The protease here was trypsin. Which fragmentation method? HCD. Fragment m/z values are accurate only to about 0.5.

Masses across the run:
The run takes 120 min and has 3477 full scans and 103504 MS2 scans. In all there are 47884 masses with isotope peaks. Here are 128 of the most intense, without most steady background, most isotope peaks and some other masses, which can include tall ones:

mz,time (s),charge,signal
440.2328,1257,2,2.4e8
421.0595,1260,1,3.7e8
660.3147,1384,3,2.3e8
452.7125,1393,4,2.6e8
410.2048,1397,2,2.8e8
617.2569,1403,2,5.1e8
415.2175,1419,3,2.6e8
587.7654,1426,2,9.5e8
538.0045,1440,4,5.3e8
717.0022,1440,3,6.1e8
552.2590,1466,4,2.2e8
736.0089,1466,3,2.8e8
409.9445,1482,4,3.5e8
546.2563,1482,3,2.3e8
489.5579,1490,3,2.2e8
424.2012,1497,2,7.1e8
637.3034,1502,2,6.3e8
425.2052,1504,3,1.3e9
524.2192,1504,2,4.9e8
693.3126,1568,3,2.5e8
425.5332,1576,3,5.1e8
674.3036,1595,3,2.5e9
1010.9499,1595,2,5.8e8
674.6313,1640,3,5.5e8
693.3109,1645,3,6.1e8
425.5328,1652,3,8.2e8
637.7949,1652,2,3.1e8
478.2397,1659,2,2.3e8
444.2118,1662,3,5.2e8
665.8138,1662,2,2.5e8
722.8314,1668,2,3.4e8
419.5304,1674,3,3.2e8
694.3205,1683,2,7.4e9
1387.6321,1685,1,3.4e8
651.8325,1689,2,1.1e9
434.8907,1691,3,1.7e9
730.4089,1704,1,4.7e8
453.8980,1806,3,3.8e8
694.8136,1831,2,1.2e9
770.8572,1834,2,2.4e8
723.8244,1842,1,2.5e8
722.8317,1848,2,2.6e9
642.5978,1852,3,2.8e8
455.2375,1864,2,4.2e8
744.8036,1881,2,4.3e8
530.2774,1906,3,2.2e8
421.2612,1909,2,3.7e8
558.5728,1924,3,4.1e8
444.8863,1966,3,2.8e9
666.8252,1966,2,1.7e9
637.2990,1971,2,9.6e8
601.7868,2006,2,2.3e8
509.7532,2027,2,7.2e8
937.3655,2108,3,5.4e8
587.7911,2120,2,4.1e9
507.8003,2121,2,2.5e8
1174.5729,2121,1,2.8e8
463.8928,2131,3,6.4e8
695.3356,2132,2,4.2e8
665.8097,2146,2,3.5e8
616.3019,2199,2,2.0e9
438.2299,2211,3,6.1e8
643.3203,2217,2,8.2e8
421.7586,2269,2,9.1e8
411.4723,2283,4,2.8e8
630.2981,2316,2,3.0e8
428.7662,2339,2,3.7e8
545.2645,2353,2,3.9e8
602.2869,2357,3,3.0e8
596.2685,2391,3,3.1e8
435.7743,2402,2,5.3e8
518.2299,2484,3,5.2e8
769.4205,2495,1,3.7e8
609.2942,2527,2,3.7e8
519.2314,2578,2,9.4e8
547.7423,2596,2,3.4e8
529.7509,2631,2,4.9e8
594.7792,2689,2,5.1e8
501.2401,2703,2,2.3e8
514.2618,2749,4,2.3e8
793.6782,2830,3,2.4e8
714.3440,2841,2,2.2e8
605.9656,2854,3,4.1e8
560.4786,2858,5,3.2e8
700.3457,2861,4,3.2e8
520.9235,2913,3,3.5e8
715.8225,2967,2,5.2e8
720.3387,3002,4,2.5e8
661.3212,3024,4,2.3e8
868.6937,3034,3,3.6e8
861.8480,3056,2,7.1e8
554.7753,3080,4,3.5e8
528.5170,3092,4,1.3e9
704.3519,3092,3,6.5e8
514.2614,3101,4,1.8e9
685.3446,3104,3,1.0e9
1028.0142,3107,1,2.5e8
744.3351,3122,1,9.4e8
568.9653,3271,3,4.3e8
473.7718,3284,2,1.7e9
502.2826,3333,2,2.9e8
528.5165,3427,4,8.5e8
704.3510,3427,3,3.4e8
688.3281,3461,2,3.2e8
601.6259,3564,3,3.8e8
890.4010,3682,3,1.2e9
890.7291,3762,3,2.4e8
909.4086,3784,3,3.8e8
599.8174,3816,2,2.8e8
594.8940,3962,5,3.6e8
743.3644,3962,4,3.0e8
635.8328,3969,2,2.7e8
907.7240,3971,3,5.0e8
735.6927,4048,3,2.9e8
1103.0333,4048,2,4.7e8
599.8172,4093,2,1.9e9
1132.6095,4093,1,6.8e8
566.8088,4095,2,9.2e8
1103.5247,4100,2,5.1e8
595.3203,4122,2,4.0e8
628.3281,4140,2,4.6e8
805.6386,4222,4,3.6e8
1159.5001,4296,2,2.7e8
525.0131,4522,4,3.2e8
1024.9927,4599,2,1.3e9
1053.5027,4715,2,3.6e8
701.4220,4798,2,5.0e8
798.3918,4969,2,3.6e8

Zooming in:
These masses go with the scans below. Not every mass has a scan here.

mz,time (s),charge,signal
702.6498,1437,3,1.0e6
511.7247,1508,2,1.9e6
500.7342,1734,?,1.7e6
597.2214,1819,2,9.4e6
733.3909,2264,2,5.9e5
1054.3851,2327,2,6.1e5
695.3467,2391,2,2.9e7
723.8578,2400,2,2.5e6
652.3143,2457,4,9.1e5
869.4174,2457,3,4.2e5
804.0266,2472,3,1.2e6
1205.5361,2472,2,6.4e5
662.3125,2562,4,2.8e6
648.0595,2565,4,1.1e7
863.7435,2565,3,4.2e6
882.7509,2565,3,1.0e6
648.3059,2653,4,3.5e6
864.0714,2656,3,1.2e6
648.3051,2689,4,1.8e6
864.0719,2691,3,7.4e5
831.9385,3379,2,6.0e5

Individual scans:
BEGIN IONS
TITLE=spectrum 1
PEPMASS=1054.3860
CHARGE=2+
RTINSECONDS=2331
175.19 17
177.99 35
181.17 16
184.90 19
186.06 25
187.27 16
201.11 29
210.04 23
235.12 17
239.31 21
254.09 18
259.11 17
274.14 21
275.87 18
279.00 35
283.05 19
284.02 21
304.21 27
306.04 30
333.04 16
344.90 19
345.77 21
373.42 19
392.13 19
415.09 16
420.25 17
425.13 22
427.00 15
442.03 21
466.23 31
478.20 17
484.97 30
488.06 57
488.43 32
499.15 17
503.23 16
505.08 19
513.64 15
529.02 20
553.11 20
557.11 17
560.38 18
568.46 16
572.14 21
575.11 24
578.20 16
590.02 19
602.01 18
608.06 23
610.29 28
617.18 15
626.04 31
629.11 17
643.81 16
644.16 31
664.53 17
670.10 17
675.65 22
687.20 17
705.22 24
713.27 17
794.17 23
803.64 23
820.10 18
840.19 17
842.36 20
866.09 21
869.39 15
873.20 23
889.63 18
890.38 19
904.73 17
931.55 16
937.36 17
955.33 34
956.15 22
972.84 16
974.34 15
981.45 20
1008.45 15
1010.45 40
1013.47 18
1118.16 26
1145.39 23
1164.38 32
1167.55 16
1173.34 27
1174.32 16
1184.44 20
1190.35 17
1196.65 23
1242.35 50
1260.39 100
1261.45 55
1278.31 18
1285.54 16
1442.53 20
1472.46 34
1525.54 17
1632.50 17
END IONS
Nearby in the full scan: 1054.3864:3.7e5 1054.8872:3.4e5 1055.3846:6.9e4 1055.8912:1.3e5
Top hit: AAYDYC(+57.02)EHYSPDC(+57.02)DSSAP, 0.75; something unlisted, 0.25
Peaks accounted for:
- 1260.39: b10
- 1261.45: b10 isotope
- 1242.35: b10-H2O
- 1010.45: b8
- 1472.46: b12
- 306.04: b3
- 1173.34: b9
- 1145.39: a9
- 873.20: b7
- 274.14: y3
- 1632.50: b13
- 1174.32: b9 isotope

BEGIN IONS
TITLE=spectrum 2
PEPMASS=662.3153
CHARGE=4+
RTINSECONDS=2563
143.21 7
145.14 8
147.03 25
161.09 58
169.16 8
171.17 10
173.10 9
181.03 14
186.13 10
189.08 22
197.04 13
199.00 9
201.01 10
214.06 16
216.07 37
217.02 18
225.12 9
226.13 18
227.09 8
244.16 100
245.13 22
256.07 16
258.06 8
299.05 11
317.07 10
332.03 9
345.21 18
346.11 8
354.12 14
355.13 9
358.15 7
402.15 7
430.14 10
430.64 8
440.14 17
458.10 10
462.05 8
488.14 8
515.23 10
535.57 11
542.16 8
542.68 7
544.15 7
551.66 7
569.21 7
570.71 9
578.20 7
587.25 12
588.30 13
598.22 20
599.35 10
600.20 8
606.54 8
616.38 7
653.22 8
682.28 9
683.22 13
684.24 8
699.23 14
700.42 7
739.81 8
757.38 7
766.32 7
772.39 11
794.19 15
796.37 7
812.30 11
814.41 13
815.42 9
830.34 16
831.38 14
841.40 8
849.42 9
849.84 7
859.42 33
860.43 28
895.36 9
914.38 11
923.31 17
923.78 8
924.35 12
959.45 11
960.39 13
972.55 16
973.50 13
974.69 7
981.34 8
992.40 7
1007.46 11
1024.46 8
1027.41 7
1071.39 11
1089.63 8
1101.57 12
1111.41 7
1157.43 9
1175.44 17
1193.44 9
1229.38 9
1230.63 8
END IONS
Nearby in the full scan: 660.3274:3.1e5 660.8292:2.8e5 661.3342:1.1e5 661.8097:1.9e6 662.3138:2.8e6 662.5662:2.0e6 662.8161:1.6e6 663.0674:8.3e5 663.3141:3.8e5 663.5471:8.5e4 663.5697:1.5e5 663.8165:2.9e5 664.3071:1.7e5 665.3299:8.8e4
Top hit: TSQLTDHSEETNSDELSK(+57.02)ELTPK, 0.70; something unlisted, 0.30
Peaks accounted for:
- 244.16: y2
- 161.09: a2
- 216.07: b4++
- 859.42: y7
- 147.03: y1
- 189.08: b2
- 226.13: y2-H2O
- 345.21: y3
- 972.55: y8
- 1101.57: y9
- 587.25: y5
- 772.39: y6
- 317.07: b3
- 173.10: y3++
- 1229.38: b11 or y21++
- 1111.41: b10-NH3
- 766.32: b7-NH3

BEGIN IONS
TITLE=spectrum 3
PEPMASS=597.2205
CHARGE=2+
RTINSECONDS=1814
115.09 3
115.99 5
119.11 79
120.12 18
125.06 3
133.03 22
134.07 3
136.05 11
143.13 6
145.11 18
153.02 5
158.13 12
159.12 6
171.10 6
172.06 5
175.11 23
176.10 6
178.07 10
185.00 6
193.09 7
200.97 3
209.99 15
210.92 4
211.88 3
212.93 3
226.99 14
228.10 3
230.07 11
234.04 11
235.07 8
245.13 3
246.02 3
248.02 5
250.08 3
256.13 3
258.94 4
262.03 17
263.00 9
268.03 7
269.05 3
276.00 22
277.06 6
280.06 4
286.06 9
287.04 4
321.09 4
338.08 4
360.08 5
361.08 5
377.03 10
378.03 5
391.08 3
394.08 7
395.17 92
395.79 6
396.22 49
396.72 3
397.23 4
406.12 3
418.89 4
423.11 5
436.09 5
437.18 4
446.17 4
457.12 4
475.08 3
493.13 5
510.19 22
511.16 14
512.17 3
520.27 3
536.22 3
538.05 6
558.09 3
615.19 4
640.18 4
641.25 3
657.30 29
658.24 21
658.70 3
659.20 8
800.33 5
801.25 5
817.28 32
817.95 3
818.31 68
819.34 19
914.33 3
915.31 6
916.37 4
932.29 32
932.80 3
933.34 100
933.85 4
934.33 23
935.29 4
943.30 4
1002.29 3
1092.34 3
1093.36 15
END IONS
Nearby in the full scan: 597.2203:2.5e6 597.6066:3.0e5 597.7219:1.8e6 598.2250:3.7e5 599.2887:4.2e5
Top hit: TC(+57.02)DC(+57.02)FDGYR, 0.99
Peaks accounted for:
- 395.17: y3
- 932.29: y7
- 817.28: y6
- 657.30: y5
- 175.11: y1
- 510.19: y4
- 262.03: b2
- 158.13: y1-NH3
- 234.04: a2
- 136.05: imm(Y)
- 377.03: b3
- 915.31: y7-NH3
- 493.13: y4-NH3
- 321.09: y2-NH3
- 338.08: y2
- 916.37: y7-NH3 isotope
- 914.33: y7-H2O
- 1092.34: y8

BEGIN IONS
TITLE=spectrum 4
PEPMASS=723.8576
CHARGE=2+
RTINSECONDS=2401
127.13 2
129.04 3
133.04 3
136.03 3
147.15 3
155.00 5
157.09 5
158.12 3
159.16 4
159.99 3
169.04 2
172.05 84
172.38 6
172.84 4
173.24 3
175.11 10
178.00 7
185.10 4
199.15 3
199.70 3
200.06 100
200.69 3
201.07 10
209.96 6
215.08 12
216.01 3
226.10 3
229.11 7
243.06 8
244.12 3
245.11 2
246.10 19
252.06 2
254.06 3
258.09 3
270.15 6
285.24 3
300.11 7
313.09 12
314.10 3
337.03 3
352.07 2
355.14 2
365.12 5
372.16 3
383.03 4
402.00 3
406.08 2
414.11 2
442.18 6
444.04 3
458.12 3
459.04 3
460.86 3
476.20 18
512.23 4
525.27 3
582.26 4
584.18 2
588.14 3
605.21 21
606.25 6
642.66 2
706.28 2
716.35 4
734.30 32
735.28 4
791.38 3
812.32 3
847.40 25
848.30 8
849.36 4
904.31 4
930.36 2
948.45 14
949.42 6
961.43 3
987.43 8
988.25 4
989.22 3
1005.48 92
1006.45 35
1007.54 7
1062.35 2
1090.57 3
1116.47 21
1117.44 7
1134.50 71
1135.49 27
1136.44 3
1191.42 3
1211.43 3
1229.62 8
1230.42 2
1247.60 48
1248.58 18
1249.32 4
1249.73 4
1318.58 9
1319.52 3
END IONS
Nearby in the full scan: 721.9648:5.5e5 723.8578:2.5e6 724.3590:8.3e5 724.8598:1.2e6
Top hit: (+57.02)-AALEGTLEETEAR, 0.90
Peaks accounted for:
- 200.06: b2
- 1005.48: y9
- 172.05: a2
- 1134.50: y10
- 1247.60: y11
- 1006.45: y9 isotope
- 734.30: y6
- 1135.49: y10 isotope
- 847.40: y7
- 605.21: y5
- 1116.47: y10-H2O
- 246.10: y2
- 1248.58: y11 isotope
- 476.20: y4
- 948.45: y8
- 313.09: b3
- 175.11: y1
- 1318.58: y12
- 987.43: y9-H2O
- 1229.62: y11-H2O
- 848.30: y7 isotope
- 229.11: y2-NH3
- 606.25: y5 isotope
- 949.42: y8 isotope
- 442.18: b4
- 157.09: y1-H2O
- 735.28: y6 isotope
- 582.26: b6-H2O
- 716.35: y6-H2O
- 988.25: y9-H2O isotope
- 285.24: a3
- 129.04: b1
- 1319.52: y12 isotope
- 1230.42: y11-H2O isotope
- 414.11: a4
- 930.36: y8-H2O

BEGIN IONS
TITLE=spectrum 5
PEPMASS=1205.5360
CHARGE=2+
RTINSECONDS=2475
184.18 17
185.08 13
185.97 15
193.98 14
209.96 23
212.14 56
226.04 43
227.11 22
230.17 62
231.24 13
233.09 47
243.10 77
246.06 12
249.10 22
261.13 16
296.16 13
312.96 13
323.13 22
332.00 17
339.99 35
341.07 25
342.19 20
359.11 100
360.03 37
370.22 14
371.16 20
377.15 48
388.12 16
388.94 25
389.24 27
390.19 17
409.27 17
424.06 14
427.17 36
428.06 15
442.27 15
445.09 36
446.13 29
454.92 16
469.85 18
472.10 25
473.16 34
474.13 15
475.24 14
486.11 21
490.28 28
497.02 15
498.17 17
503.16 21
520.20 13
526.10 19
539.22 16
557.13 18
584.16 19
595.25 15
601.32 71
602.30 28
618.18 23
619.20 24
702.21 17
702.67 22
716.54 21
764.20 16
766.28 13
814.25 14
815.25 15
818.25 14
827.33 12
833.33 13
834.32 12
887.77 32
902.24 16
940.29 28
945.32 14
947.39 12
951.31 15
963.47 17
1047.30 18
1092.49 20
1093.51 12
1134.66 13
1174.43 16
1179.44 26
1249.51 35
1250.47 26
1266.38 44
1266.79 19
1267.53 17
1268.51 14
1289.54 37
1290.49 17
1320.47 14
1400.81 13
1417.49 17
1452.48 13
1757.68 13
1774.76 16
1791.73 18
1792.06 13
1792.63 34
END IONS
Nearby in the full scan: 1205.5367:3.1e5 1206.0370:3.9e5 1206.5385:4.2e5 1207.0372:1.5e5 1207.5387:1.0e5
Top hit: QTFLEPQNSVSSEETDDNKQN, 0.99
Peaks accounted for:
- 359.11: b3-H2O
- 243.10: y2-H2O
- 601.32: b5-H2O
- 230.17: b2
- 212.14: b2-H2O
- 377.15: b3
- 1266.38: y11
- 473.16: b4-NH3
- 1792.63: b16
- 490.28: b4
- 940.29: b8-H2O
- 389.24: y3
- 1179.44: y10
- 472.10: b4-H2O
- 619.20: b5
- 618.18: y5
- 486.11: y4-NH3
- 503.16: y4
- 1092.49: y9
- 371.16: y3-H2O
- 1791.73: y16
- 963.47: y8
- 261.13: y2
- 1774.76: b16-H2O or y16-NH3
- 945.32: y8-H2O
- 1452.48: y13
- 827.33: b7-NH3
- 1093.51: y9 isotope

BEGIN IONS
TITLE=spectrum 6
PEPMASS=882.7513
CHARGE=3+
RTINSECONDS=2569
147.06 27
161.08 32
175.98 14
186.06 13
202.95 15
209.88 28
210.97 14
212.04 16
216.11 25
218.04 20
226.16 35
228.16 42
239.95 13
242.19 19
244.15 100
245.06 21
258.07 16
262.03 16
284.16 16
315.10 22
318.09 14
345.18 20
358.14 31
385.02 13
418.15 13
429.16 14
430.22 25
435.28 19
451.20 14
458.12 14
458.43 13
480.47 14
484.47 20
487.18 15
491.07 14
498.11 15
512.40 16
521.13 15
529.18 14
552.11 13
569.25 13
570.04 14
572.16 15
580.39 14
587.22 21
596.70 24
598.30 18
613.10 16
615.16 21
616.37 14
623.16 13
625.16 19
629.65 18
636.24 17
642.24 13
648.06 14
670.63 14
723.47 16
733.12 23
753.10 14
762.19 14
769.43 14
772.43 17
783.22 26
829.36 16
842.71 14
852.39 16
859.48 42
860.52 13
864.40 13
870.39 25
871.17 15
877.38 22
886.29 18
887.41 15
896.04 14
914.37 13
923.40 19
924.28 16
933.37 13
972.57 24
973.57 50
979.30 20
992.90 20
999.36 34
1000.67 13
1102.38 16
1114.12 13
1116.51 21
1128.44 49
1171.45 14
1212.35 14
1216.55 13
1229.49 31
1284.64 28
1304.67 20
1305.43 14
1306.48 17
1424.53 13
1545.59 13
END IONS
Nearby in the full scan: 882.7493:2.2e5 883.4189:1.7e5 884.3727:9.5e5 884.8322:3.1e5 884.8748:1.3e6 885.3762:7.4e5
Top hit: TSQLTDHSEETNSDELSK(+57.02)ELTPK, 0.65; TSQLTDHSEETNSDELSKE(+57.02)LTPK, 0.10; something unlisted, 0.25
The site of the modification is ambiguous.
Peaks accounted for, taking the likeliest candidate:
- 244.15: y2
- 1128.44: b10
- 859.48: y7
- 226.16: y2-H2O
- 999.36: b9
- 161.08: a2
- 1229.49: b11 or y21++
- 147.06: y1
- 870.39: b8
- 430.22: b4
- 972.57: y8
- 587.22: y5
- 615.16: b11++
- 345.18: y3
- 772.43: y6
- 852.39: b8-H2O
- 458.12: y4
- 569.25: y5-H2O
- 1216.55: y10
- 860.52: y7 isotope
- 1545.59: b14

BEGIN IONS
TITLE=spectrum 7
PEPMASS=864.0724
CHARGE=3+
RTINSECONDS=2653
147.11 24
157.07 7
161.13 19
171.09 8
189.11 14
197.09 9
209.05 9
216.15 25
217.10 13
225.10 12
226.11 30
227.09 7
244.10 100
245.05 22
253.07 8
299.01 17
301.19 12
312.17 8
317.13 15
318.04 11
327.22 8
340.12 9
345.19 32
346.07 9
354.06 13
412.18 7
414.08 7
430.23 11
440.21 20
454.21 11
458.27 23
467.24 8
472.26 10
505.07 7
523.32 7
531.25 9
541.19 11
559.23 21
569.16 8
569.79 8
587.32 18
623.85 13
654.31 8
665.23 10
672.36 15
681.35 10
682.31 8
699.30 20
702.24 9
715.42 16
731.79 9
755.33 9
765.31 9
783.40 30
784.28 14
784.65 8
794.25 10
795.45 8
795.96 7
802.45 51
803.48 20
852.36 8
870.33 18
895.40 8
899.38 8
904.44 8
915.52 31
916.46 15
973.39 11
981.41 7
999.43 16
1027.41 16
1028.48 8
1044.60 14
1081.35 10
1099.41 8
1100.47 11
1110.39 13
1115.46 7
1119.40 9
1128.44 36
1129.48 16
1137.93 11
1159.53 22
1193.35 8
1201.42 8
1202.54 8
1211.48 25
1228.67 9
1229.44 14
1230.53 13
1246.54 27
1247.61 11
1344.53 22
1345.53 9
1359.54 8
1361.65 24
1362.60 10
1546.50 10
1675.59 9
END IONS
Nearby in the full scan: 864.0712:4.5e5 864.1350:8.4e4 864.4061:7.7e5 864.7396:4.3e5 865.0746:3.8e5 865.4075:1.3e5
Top hit: TSQLTDHSEETN(+0.98)SDELSKELTPK, 0.98
Peaks accounted for:
- 244.10: y2
- 802.45: y7
- 1128.44: b10
- 345.19: y3
- 915.52: y8
- 783.40: b7
- 226.11: y2-H2O
- 1246.54: y11
- 1211.48: b11-H2O
- 147.11: y1
- 1361.65: y12
- 458.27: y4
- 1159.53: y10
- 1344.53: b12
- 803.48: y7 isotope
- 440.21: y4-H2O
- 161.13: a2
- 587.32: y5
- 870.33: b8
- 299.01: b3-H2O
- 999.43: b9
- 1129.48: b10 isotope
- 715.42: y6
- 317.13: b3
- 916.46: y8 isotope
- 1044.60: y9
- 1229.44: b11
- 784.28: b7 isotope
- 189.11: b2
- 1230.53: b11 isotope
- 1110.39: b10-H2O
- 623.85: y11++
- 1247.61: y11 isotope
- 973.39: y17++
- 430.23: b4
- 1100.47: a10
- 1362.60: y12 isotope
- 1546.50: b14
- 681.35: y12++
- 531.25: b5
- 731.79: y13++
- 755.33: a7
- 1675.59: b15
- 1345.53: b12 isotope
- 327.22: y3-H2O
- 904.44: y16++
- 171.09: b2-H2O
- 412.18: b4-H2O
- 981.41: b9-H2O

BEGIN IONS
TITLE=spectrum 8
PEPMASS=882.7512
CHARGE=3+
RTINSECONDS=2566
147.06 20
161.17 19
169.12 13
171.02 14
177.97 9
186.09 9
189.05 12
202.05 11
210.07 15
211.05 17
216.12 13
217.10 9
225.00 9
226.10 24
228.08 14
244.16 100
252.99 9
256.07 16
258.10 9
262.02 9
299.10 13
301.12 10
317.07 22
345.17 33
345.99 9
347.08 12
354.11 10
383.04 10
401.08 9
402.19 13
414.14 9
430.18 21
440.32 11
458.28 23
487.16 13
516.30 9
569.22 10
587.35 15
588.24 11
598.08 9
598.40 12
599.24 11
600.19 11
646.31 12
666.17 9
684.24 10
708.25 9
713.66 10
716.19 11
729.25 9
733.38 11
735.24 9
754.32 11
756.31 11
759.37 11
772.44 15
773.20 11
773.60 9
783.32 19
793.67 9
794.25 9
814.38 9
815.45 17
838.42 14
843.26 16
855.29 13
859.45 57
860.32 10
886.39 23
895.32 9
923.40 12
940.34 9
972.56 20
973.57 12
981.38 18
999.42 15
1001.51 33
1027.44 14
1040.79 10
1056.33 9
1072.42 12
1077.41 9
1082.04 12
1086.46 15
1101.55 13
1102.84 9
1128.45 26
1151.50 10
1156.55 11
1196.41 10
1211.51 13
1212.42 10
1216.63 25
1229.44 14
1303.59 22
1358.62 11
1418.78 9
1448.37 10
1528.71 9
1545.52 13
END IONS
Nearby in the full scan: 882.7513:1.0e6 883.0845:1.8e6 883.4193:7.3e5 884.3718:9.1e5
Against scan 7, this peptide measures about 56.04 Da heavier. Recurring here: that scan's b7, b9, b10, y1, y2, y3, y4 and y5.
Top hit: TSQLTDHSEETNSDELSK(+57.02)ELTPK, 0.70; something unlisted, 0.30
Peaks accounted for:
- 244.16: y2
- 859.45: y7
- 345.17: y3
- 1128.45: b10
- 1216.63: y10
- 226.10: y2-H2O
- 458.28: y4
- 1303.59: y11
- 317.07: b3
- 430.18: b4
- 972.56: y8
- 147.06: y1
- 783.32: b7
- 981.38: b9-H2O
- 587.35: y5
- 999.42: b9
- 772.44: y6
- 171.02: b2-H2O
- 1229.44: b11 or y21++
- 1101.55: y9
- 299.10: b3-H2O
- 402.19: a4
- 1211.51: b11-H2O
- 1545.52: b14
- 973.57: y8 isotope
- 189.05: b2
- 646.31: b6
- 1151.50: b20++
- 1212.42: b11-H2O isotope
- 860.32: y7 isotope

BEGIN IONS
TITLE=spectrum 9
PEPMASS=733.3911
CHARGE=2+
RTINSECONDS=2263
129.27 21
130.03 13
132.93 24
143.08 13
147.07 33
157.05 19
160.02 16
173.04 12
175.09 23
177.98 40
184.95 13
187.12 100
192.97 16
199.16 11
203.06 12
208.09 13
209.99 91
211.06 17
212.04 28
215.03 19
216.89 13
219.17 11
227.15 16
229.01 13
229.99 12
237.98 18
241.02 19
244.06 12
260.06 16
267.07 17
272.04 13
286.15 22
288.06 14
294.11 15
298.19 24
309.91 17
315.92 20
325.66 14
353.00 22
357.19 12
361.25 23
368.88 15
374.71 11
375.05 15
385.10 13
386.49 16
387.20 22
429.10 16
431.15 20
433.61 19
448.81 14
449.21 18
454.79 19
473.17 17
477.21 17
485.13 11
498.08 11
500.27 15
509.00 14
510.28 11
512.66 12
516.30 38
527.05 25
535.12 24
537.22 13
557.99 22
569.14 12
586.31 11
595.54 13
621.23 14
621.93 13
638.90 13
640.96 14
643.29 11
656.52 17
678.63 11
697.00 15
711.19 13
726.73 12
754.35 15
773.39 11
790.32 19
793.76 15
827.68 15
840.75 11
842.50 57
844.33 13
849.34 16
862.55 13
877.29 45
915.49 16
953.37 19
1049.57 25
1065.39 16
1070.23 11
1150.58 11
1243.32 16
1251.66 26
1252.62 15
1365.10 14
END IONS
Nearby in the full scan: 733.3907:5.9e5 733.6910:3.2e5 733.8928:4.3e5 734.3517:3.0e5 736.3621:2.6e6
Top hit: TLTTTASSQDVTLK, 0.99
Peaks accounted for:
- 187.12: a2
- 877.29: y8
- 516.30: y10-H2O++
- 147.07: y1
- 1251.66: y12
- 1049.57: y10
- 298.19: b3-H2O
- 361.25: y3
- 215.03: b2
- 790.32: y7
- 260.06: y2
- 1252.62: y12 isotope
- 500.27: b5-H2O
- 288.06: a3
- 1150.58: y11

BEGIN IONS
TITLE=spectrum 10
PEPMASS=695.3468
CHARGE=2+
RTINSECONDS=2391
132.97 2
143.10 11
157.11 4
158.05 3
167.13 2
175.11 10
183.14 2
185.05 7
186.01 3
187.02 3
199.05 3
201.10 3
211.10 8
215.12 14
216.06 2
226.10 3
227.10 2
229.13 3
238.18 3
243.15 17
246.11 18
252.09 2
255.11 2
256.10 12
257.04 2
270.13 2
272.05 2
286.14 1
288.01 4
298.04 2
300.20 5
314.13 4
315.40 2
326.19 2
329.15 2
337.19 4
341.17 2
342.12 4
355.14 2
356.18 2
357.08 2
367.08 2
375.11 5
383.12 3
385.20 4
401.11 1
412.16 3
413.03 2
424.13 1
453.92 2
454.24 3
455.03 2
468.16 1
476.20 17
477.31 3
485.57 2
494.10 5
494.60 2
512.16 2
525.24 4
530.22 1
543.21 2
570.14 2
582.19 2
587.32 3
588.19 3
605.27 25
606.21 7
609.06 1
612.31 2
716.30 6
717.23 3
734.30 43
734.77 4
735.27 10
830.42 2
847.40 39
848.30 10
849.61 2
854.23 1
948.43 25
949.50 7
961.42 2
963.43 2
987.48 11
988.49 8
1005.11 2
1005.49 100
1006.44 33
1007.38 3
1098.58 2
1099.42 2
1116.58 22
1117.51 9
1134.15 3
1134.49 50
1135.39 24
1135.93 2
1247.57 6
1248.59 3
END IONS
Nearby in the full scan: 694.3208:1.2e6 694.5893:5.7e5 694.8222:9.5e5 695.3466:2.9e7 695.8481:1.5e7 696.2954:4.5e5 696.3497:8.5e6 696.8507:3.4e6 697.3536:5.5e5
Relative to scan 4, this peptide measures about 57.02 Da lighter. The peaks in common include scan 4's y4, y5, y6, y7, y8, y9, y10 and y11. Shifted by that mass: that scan's b2 to 143.10, b3 to 256.10, b4 to 385.20.
Top hit: AALEGTLEETEAR, 0.99
Peaks accounted for:
- 1005.49: y9
- 1134.49: y10
- 734.30: y6
- 847.40: y7
- 1006.44: y9 isotope
- 948.43: y8
- 605.27: y5
- 1135.39: y10 isotope
- 1116.58: y10-H2O or a11
- 246.11: y2
- 476.20: y4
- 256.10: b3
- 987.48: y9-H2O or a10
- 143.10: b2
- 848.30: y7 isotope
- 175.11: y1
- 606.21: y5 isotope
- 949.50: y8 isotope
- 1247.57: y11
- 716.30: y6-H2O
- 375.11: y3
- 385.20: b4
- 157.11: y1-H2O
- 525.24: b6-H2O
- 587.32: y5-H2O
- 477.31: y4 isotope
- 229.13: y2-NH3
- 238.18: b3-H2O
- 1248.59: y11 isotope
- 367.08: b4-H2O
- 830.42: y7-NH3
- 543.21: b6

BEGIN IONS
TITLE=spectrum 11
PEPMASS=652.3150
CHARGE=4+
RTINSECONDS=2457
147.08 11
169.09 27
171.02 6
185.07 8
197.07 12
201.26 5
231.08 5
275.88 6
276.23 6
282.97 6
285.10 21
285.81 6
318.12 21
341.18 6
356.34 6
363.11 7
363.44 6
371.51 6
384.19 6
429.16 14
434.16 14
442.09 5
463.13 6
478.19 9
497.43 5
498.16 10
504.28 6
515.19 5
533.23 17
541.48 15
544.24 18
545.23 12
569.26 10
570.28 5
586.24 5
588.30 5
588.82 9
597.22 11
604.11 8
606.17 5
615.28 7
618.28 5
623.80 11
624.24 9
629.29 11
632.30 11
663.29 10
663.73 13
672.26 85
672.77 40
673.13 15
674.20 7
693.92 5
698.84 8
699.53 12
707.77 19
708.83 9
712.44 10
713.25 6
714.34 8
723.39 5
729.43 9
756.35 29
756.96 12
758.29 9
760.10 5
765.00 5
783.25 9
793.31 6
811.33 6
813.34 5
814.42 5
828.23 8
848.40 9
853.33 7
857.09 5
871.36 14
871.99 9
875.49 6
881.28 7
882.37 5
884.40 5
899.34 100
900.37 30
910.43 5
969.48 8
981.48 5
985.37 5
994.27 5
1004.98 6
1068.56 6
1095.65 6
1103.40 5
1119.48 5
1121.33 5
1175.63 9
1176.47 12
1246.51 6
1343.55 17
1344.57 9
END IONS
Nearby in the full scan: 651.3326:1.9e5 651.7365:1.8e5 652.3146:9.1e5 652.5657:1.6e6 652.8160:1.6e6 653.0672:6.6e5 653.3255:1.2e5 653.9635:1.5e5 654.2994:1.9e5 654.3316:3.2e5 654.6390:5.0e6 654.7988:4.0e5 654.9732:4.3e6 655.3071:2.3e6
Top hit: FHPDTDDAPVPAPAGDQKDVVASEK, 0.99
Peaks accounted for:
- 899.34: b8
- 672.26: y13++
- 900.37: b8 isotope
- 756.35: y15++
- 285.10: b2
- 533.23: y5
- 1343.55: y13
- 434.16: y4
- 632.30: y6
- 623.80: y12++
- 597.22: b11++
- 147.08: y1
- 663.29: y13-H2O++
- 1344.57: y13 isotope
- 1175.63: y11
- 828.23: b7
- 698.84: y14-H2O++
- 363.11: y3
- 881.28: b8-H2O
- 875.49: y8
- 1004.98: y20++
- 276.23: y2
- 1246.51: y12
- 515.19: y5-H2O
- 882.37: b8-H2O isotope

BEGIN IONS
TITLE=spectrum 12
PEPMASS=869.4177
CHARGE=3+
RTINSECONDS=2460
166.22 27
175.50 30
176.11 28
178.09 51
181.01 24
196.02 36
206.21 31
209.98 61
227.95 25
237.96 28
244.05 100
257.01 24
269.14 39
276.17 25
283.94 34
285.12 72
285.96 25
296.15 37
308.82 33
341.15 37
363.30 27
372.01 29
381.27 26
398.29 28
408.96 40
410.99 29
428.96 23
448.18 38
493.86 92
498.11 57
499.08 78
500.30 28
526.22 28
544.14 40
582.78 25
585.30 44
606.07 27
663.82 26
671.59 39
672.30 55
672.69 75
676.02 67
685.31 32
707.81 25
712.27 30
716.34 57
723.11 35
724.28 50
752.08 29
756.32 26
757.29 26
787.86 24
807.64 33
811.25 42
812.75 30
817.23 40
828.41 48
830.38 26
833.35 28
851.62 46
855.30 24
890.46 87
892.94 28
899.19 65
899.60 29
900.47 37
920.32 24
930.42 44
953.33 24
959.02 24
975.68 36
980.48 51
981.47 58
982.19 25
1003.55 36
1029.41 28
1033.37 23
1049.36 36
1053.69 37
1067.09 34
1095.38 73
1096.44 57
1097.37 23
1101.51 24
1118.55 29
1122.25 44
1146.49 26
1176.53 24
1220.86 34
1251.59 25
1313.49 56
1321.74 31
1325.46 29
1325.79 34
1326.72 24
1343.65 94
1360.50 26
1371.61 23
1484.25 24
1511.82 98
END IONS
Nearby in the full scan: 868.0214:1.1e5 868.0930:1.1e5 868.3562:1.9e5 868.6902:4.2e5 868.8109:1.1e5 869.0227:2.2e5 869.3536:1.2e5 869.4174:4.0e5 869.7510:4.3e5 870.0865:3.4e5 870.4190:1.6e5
The same neutral mass as scan 11, at another charge and at about the same time. The peaks in common include that scan's b2, b7, b8, y2, y3, y13, y13++ and y15++.
Top hit: FHPDTDDAPVPAPAGDQKDVVASEK, 0.99
Peaks accounted for:
- 1511.82: y15
- 1343.65: y13
- 890.46: y18++
- 672.69: y13++
- 1095.38: b10
- 285.12: b2
- 899.19: b8
- 1096.44: b10 isotope
- 716.34: b14++
- 828.41: b7
- 930.42: b18++
- 1003.55: y9
- 1118.55: y10
- 363.30: y3
- 1360.50: b13
- 756.32: y15++
- 276.17: y2
- 1101.51: y10-NH3
- 257.01: a2

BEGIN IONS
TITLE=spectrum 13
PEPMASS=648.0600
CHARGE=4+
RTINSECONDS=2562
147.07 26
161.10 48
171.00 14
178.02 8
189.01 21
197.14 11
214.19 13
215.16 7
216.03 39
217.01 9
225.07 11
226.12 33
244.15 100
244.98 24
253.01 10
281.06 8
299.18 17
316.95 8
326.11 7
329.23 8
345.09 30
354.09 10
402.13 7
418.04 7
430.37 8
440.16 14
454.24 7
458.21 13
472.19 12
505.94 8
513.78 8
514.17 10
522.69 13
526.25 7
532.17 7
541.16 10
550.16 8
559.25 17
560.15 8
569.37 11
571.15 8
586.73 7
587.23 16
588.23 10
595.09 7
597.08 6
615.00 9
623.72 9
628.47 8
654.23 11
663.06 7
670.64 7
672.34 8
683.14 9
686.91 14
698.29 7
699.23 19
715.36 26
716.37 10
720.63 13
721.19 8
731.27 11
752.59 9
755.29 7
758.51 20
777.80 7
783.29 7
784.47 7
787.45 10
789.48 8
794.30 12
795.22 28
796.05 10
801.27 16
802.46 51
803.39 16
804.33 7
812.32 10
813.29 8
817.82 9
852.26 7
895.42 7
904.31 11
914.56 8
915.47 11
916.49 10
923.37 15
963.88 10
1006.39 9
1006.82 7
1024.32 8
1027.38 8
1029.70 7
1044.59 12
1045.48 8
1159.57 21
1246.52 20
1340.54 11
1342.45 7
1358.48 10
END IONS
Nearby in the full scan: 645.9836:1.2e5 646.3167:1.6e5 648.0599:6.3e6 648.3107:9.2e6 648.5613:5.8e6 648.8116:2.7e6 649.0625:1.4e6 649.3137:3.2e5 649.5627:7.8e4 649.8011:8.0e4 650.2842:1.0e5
Relative to scan 7, this peptide measures about 0.98 Da lighter. Shared peaks include scan 7's y5, y6, y7, y8, y9, y10, y11 and y11++.
Top hit: TSQLTDHSEETNSDELSKELTPK, 0.99
Peaks accounted for:
- 244.15: y2
- 802.46: y7
- 161.10: a2
- 216.03: b4++
- 226.12: y2-H2O
- 345.09: y3
- 147.07: y1
- 715.36: y6
- 1159.57: y10
- 189.01: b2
- 1246.52: y11
- 587.23: y5
- 803.39: y7 isotope
- 801.27: y21+++
- 171.00: b2-H2O
- 522.69: y9++
- 458.21: y4
- 1044.59: y9
- 915.47: y8
- 731.27: y13++
- 716.37: y6 isotope
- 514.17: b5-NH3
- 623.72: y11++
- 1045.48: y9 isotope
- 316.95: b3
- 698.29: y6-NH3
- 755.29: a7
- 784.47: y7-H2O
- 783.29: b7

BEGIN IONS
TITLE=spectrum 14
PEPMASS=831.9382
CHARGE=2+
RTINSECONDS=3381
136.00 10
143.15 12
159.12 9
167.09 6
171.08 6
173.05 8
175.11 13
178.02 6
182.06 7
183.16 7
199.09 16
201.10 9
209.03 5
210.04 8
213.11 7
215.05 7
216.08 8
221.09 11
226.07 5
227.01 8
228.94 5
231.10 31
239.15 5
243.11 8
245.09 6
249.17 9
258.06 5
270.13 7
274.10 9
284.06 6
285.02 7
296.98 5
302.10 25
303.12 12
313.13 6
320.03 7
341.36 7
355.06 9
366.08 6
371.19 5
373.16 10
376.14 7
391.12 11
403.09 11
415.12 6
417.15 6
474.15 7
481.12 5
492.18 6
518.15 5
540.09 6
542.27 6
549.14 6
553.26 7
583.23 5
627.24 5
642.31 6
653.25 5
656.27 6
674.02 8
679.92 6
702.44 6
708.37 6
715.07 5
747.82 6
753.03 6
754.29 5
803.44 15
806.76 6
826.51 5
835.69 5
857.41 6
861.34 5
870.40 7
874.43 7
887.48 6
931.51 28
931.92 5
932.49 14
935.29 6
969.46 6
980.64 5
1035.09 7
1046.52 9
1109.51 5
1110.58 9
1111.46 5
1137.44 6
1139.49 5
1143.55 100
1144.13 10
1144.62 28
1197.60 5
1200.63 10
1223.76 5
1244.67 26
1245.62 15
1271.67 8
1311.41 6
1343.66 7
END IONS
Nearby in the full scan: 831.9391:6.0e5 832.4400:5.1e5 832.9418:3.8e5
Top hit: FTAVTPDGATVEVTVR, 0.98
Peaks accounted for:
- 1143.55: y11
- 231.10: b2-H2O
- 931.51: y9
- 1244.67: y12
- 302.10: b3-H2O
- 803.44: y7
- 1245.62: y12 isotope
- 175.11: y1
- 221.09: a2
- 391.12: a4
- 1046.52: y10
- 274.10: y2
- 249.17: b2
- 874.43: y8
- 1343.66: y13
- 857.41: y8-NH3
- 702.44: y6
- 492.18: a5

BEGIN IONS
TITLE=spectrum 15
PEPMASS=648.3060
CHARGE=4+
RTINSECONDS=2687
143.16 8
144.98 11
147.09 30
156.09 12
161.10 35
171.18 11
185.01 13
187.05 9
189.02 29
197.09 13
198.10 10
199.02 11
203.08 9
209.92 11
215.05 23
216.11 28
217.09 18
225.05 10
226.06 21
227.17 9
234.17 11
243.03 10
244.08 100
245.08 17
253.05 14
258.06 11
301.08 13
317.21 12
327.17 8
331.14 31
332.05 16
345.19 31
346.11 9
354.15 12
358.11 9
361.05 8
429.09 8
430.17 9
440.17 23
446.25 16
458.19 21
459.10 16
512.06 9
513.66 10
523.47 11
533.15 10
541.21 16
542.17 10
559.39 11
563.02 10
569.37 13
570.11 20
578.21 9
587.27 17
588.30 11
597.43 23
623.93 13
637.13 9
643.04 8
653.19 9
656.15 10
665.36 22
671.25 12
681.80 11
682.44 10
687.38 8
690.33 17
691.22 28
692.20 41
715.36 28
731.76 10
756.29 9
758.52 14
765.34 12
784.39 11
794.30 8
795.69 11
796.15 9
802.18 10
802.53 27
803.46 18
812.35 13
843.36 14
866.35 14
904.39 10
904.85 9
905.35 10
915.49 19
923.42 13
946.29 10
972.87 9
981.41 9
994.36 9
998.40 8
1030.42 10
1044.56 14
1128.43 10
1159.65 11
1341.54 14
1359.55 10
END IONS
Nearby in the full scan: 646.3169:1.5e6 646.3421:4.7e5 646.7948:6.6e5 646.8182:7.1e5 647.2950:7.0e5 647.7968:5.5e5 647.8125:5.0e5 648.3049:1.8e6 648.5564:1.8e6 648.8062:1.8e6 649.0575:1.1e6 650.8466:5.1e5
The same neutral mass as scan 7, at another charge. Shared peaks include scan 7's y6, y7, y8, y9, y10, y11++, y13++ and y16++.
Top hit: TSQLTDHSEETN(+0.98)SDELSKELTPK, 0.95
Peaks accounted for:
- 244.08: y2
- 161.10: a2
- 345.19: y3
- 147.09: y1
- 189.02: b2
- 715.36: y6
- 802.53: y7
- 226.06: y2-H2O
- 458.19: y4 or y8++
- 915.49: y8
- 587.27: y5
- 1044.56: y9
- 623.93: y11++
- 1159.65: y10
- 784.39: y7-H2O
- 904.39: y16++
- 1030.42: y18++
- 1128.43: b10
- 731.76: y13++
- 430.17: b4
- 972.87: y17++
- 981.41: b9-H2O
- 327.17: y3-H2O

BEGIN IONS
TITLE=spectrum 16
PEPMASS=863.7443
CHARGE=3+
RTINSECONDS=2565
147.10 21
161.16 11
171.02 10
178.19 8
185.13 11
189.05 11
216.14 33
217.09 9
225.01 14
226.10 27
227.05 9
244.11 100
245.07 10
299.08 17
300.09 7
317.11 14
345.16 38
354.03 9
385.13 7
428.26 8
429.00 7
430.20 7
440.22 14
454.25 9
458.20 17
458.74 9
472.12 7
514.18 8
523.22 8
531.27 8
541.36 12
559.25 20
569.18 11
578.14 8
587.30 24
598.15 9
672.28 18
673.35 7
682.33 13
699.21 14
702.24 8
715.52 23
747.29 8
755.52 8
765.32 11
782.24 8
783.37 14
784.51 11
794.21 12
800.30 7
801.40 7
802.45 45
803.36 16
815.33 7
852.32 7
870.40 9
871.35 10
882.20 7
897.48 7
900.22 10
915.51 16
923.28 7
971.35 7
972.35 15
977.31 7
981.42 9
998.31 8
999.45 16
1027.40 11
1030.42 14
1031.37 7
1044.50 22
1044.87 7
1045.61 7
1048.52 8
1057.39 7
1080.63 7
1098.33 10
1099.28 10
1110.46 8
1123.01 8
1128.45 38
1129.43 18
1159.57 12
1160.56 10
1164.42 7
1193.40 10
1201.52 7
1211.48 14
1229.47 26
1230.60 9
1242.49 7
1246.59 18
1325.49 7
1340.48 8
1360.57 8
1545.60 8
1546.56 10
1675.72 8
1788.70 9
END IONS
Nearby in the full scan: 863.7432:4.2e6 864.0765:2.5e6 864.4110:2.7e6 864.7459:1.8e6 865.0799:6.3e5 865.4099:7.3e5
Same neutral mass as scan 13, at another charge and at about the same time. The peaks in common include that scan's y2, y3, y5, y7, y8, y9, y10 and y11.
Top hit: TSQLTDHSEETNSDELSKELTPK, 0.99
Peaks accounted for:
- 244.11: y2
- 802.45: y7
- 345.16: y3
- 1128.45: b10
- 226.10: y2-H2O
- 1229.47: b11
- 587.30: y5
- 715.52: y6 or b13++
- 1044.50: y9
- 147.10: y1
- 1246.59: y11
- 1129.43: b10 isotope
- 299.08: b3-H2O
- 458.20: y4 or y8++
- 915.51: y8
- 803.36: y7 isotope
- 999.45: b9
- 972.35: y17++
- 1211.48: b11-H2O
- 783.37: b7
- 1030.42: y18++
- 440.22: y4-H2O
- 317.11: b3
- 1159.57: y10
- 189.05: b2
- 765.32: b7-H2O
- 1160.56: y10 isotope
- 171.02: b2-H2O
- 981.42: b9-H2O
- 454.25: y12+++
- 870.40: b8
- 1230.60: b11 isotope
- 514.18: b5-NH3
- 531.27: b5
- 1110.46: b10-H2O
- 1545.60: b14
- 1360.57: y12
- 1123.01: b20++
- 897.48: y8-H2O
- 1057.39: b19-H2O++
- 852.32: b8-H2O
- 1080.63: y19++
- 430.20: b4
- 1164.42: b21-H2O++
- 1325.49: b12-H2O

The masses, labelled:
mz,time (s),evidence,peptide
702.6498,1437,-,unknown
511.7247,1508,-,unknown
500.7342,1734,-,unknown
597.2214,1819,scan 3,TC(+57.02)DC(+57.02)FDGYR
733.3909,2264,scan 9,TLTTTASSQDVTLK
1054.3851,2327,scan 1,AAYDYC(+57.02)EHYSPDC(+57.02)DSSAP (uncertain)
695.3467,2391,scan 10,AALEGTLEETEAR
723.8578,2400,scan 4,(+57.02)-AALEGTLEETEAR
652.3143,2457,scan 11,FHPDTDDAPVPAPAGDQKDVVASEK
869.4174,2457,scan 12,FHPDTDDAPVPAPAGDQKDVVASEK
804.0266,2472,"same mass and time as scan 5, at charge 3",QTFLEPQNSVSSEETDDNKQN
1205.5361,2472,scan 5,QTFLEPQNSVSSEETDDNKQN
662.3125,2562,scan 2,TSQLTDHSEETNSDELSK(+57.02)ELTPK (uncertain)
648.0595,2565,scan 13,TSQLTDHSEETNSDELSKELTPK
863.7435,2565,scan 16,TSQLTDHSEETNSDELSKELTPK
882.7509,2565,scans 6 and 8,TSQLTDHSEETNSDELSK(+57.02)ELTPK (uncertain)
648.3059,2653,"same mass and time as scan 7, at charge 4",TSQLTDHSEETN(+0.98)SDELSKELTPK
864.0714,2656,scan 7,TSQLTDHSEETN(+0.98)SDELSKELTPK
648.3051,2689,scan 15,TSQLTDHSEETN(+0.98)SDELSKELTPK
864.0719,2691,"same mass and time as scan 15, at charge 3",TSQLTDHSEETN(+0.98)SDELSKELTPK
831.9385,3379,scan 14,FTAVTPDGATVEVTVR